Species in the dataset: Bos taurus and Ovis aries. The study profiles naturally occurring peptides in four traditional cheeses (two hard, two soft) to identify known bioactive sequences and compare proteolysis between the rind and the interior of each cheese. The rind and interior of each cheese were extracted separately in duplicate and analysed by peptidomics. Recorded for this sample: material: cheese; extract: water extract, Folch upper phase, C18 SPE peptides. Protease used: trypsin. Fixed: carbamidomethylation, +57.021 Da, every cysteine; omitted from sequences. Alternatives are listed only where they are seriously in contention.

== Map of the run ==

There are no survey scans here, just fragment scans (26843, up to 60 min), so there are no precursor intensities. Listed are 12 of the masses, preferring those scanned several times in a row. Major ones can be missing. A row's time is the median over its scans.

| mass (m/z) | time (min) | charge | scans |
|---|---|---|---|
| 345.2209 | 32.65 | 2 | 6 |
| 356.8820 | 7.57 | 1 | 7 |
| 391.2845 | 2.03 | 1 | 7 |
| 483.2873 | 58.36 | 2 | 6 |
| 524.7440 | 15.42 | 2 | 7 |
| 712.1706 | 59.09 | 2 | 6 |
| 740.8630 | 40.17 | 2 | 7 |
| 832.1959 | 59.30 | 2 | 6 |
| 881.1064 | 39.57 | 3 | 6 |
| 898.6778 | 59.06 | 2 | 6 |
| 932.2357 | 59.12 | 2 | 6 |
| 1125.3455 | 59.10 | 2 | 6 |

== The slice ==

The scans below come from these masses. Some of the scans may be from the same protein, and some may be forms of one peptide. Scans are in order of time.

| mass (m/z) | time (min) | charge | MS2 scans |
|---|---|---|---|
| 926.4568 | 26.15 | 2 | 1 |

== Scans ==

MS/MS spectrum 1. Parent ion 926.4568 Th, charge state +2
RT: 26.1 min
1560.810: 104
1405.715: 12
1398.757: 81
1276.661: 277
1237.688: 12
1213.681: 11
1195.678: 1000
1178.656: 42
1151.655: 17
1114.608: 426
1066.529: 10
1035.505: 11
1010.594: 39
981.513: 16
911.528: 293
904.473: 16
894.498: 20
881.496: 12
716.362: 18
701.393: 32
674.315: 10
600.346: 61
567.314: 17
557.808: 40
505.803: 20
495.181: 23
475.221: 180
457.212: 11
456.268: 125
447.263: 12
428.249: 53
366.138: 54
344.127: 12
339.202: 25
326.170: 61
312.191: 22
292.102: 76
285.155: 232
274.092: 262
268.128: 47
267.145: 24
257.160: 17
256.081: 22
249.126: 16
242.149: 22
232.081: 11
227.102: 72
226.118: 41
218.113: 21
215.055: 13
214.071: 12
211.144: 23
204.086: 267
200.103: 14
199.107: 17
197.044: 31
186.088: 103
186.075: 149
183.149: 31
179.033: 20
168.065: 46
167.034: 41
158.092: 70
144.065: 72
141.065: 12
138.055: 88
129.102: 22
Marked peaks:
| m/z | ion |
|---|---|
| 600.346 | y5 |
| 701.393 | y6 |
| 911.528 | y8 |
| 456.268 | y8^2 |
| 1010.594 | y9 |
| 505.803 | y9^2 |
| 186.088 | b2 |
| 285.155 | b3 |
| 894.498 | y8-NH3 |
| 447.263 | y8-H2O^2 |
| 267.145 | b3-H2O |
| 268.128 | b3-NH3 |
| 158.092 | a2 |
| 257.160 | a3 |
| 138.055 | HexNAc fragment |
| 144.065 | HexNAc fragment |
| 168.065 | HexNAc-2H2O |
| 186.075 | HexNAc-H2O |
| 204.086 | HexNAc |
| 274.092 | NeuAc-H2O |
| 292.102 | NeuAc |
| 366.138 | HexHexNAc |
| 1195.678 | Y0 |
| 1398.757 | Y1 |
| 183.149 | PI-CO internal |
| 199.107 | TP internal |
| 211.144 | PI internal |
| 312.191 | PIT internal |
Sequences that fit:
1. NAVPITPTLNR + O-linked sugar of composition HexNAc1Hex1NeuAc1 (+656.228 Da) (site open) (prob. 90%)
Protein: Alpha-S2-casein (CSN1S2, P02663)

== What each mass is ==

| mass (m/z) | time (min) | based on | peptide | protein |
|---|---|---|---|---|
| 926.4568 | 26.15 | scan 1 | NAVPITPTLNR plus O-linked sugar of composition HexNAc1Hex1NeuAc1 (+656.228 Da), site not determined | CSN1S2 |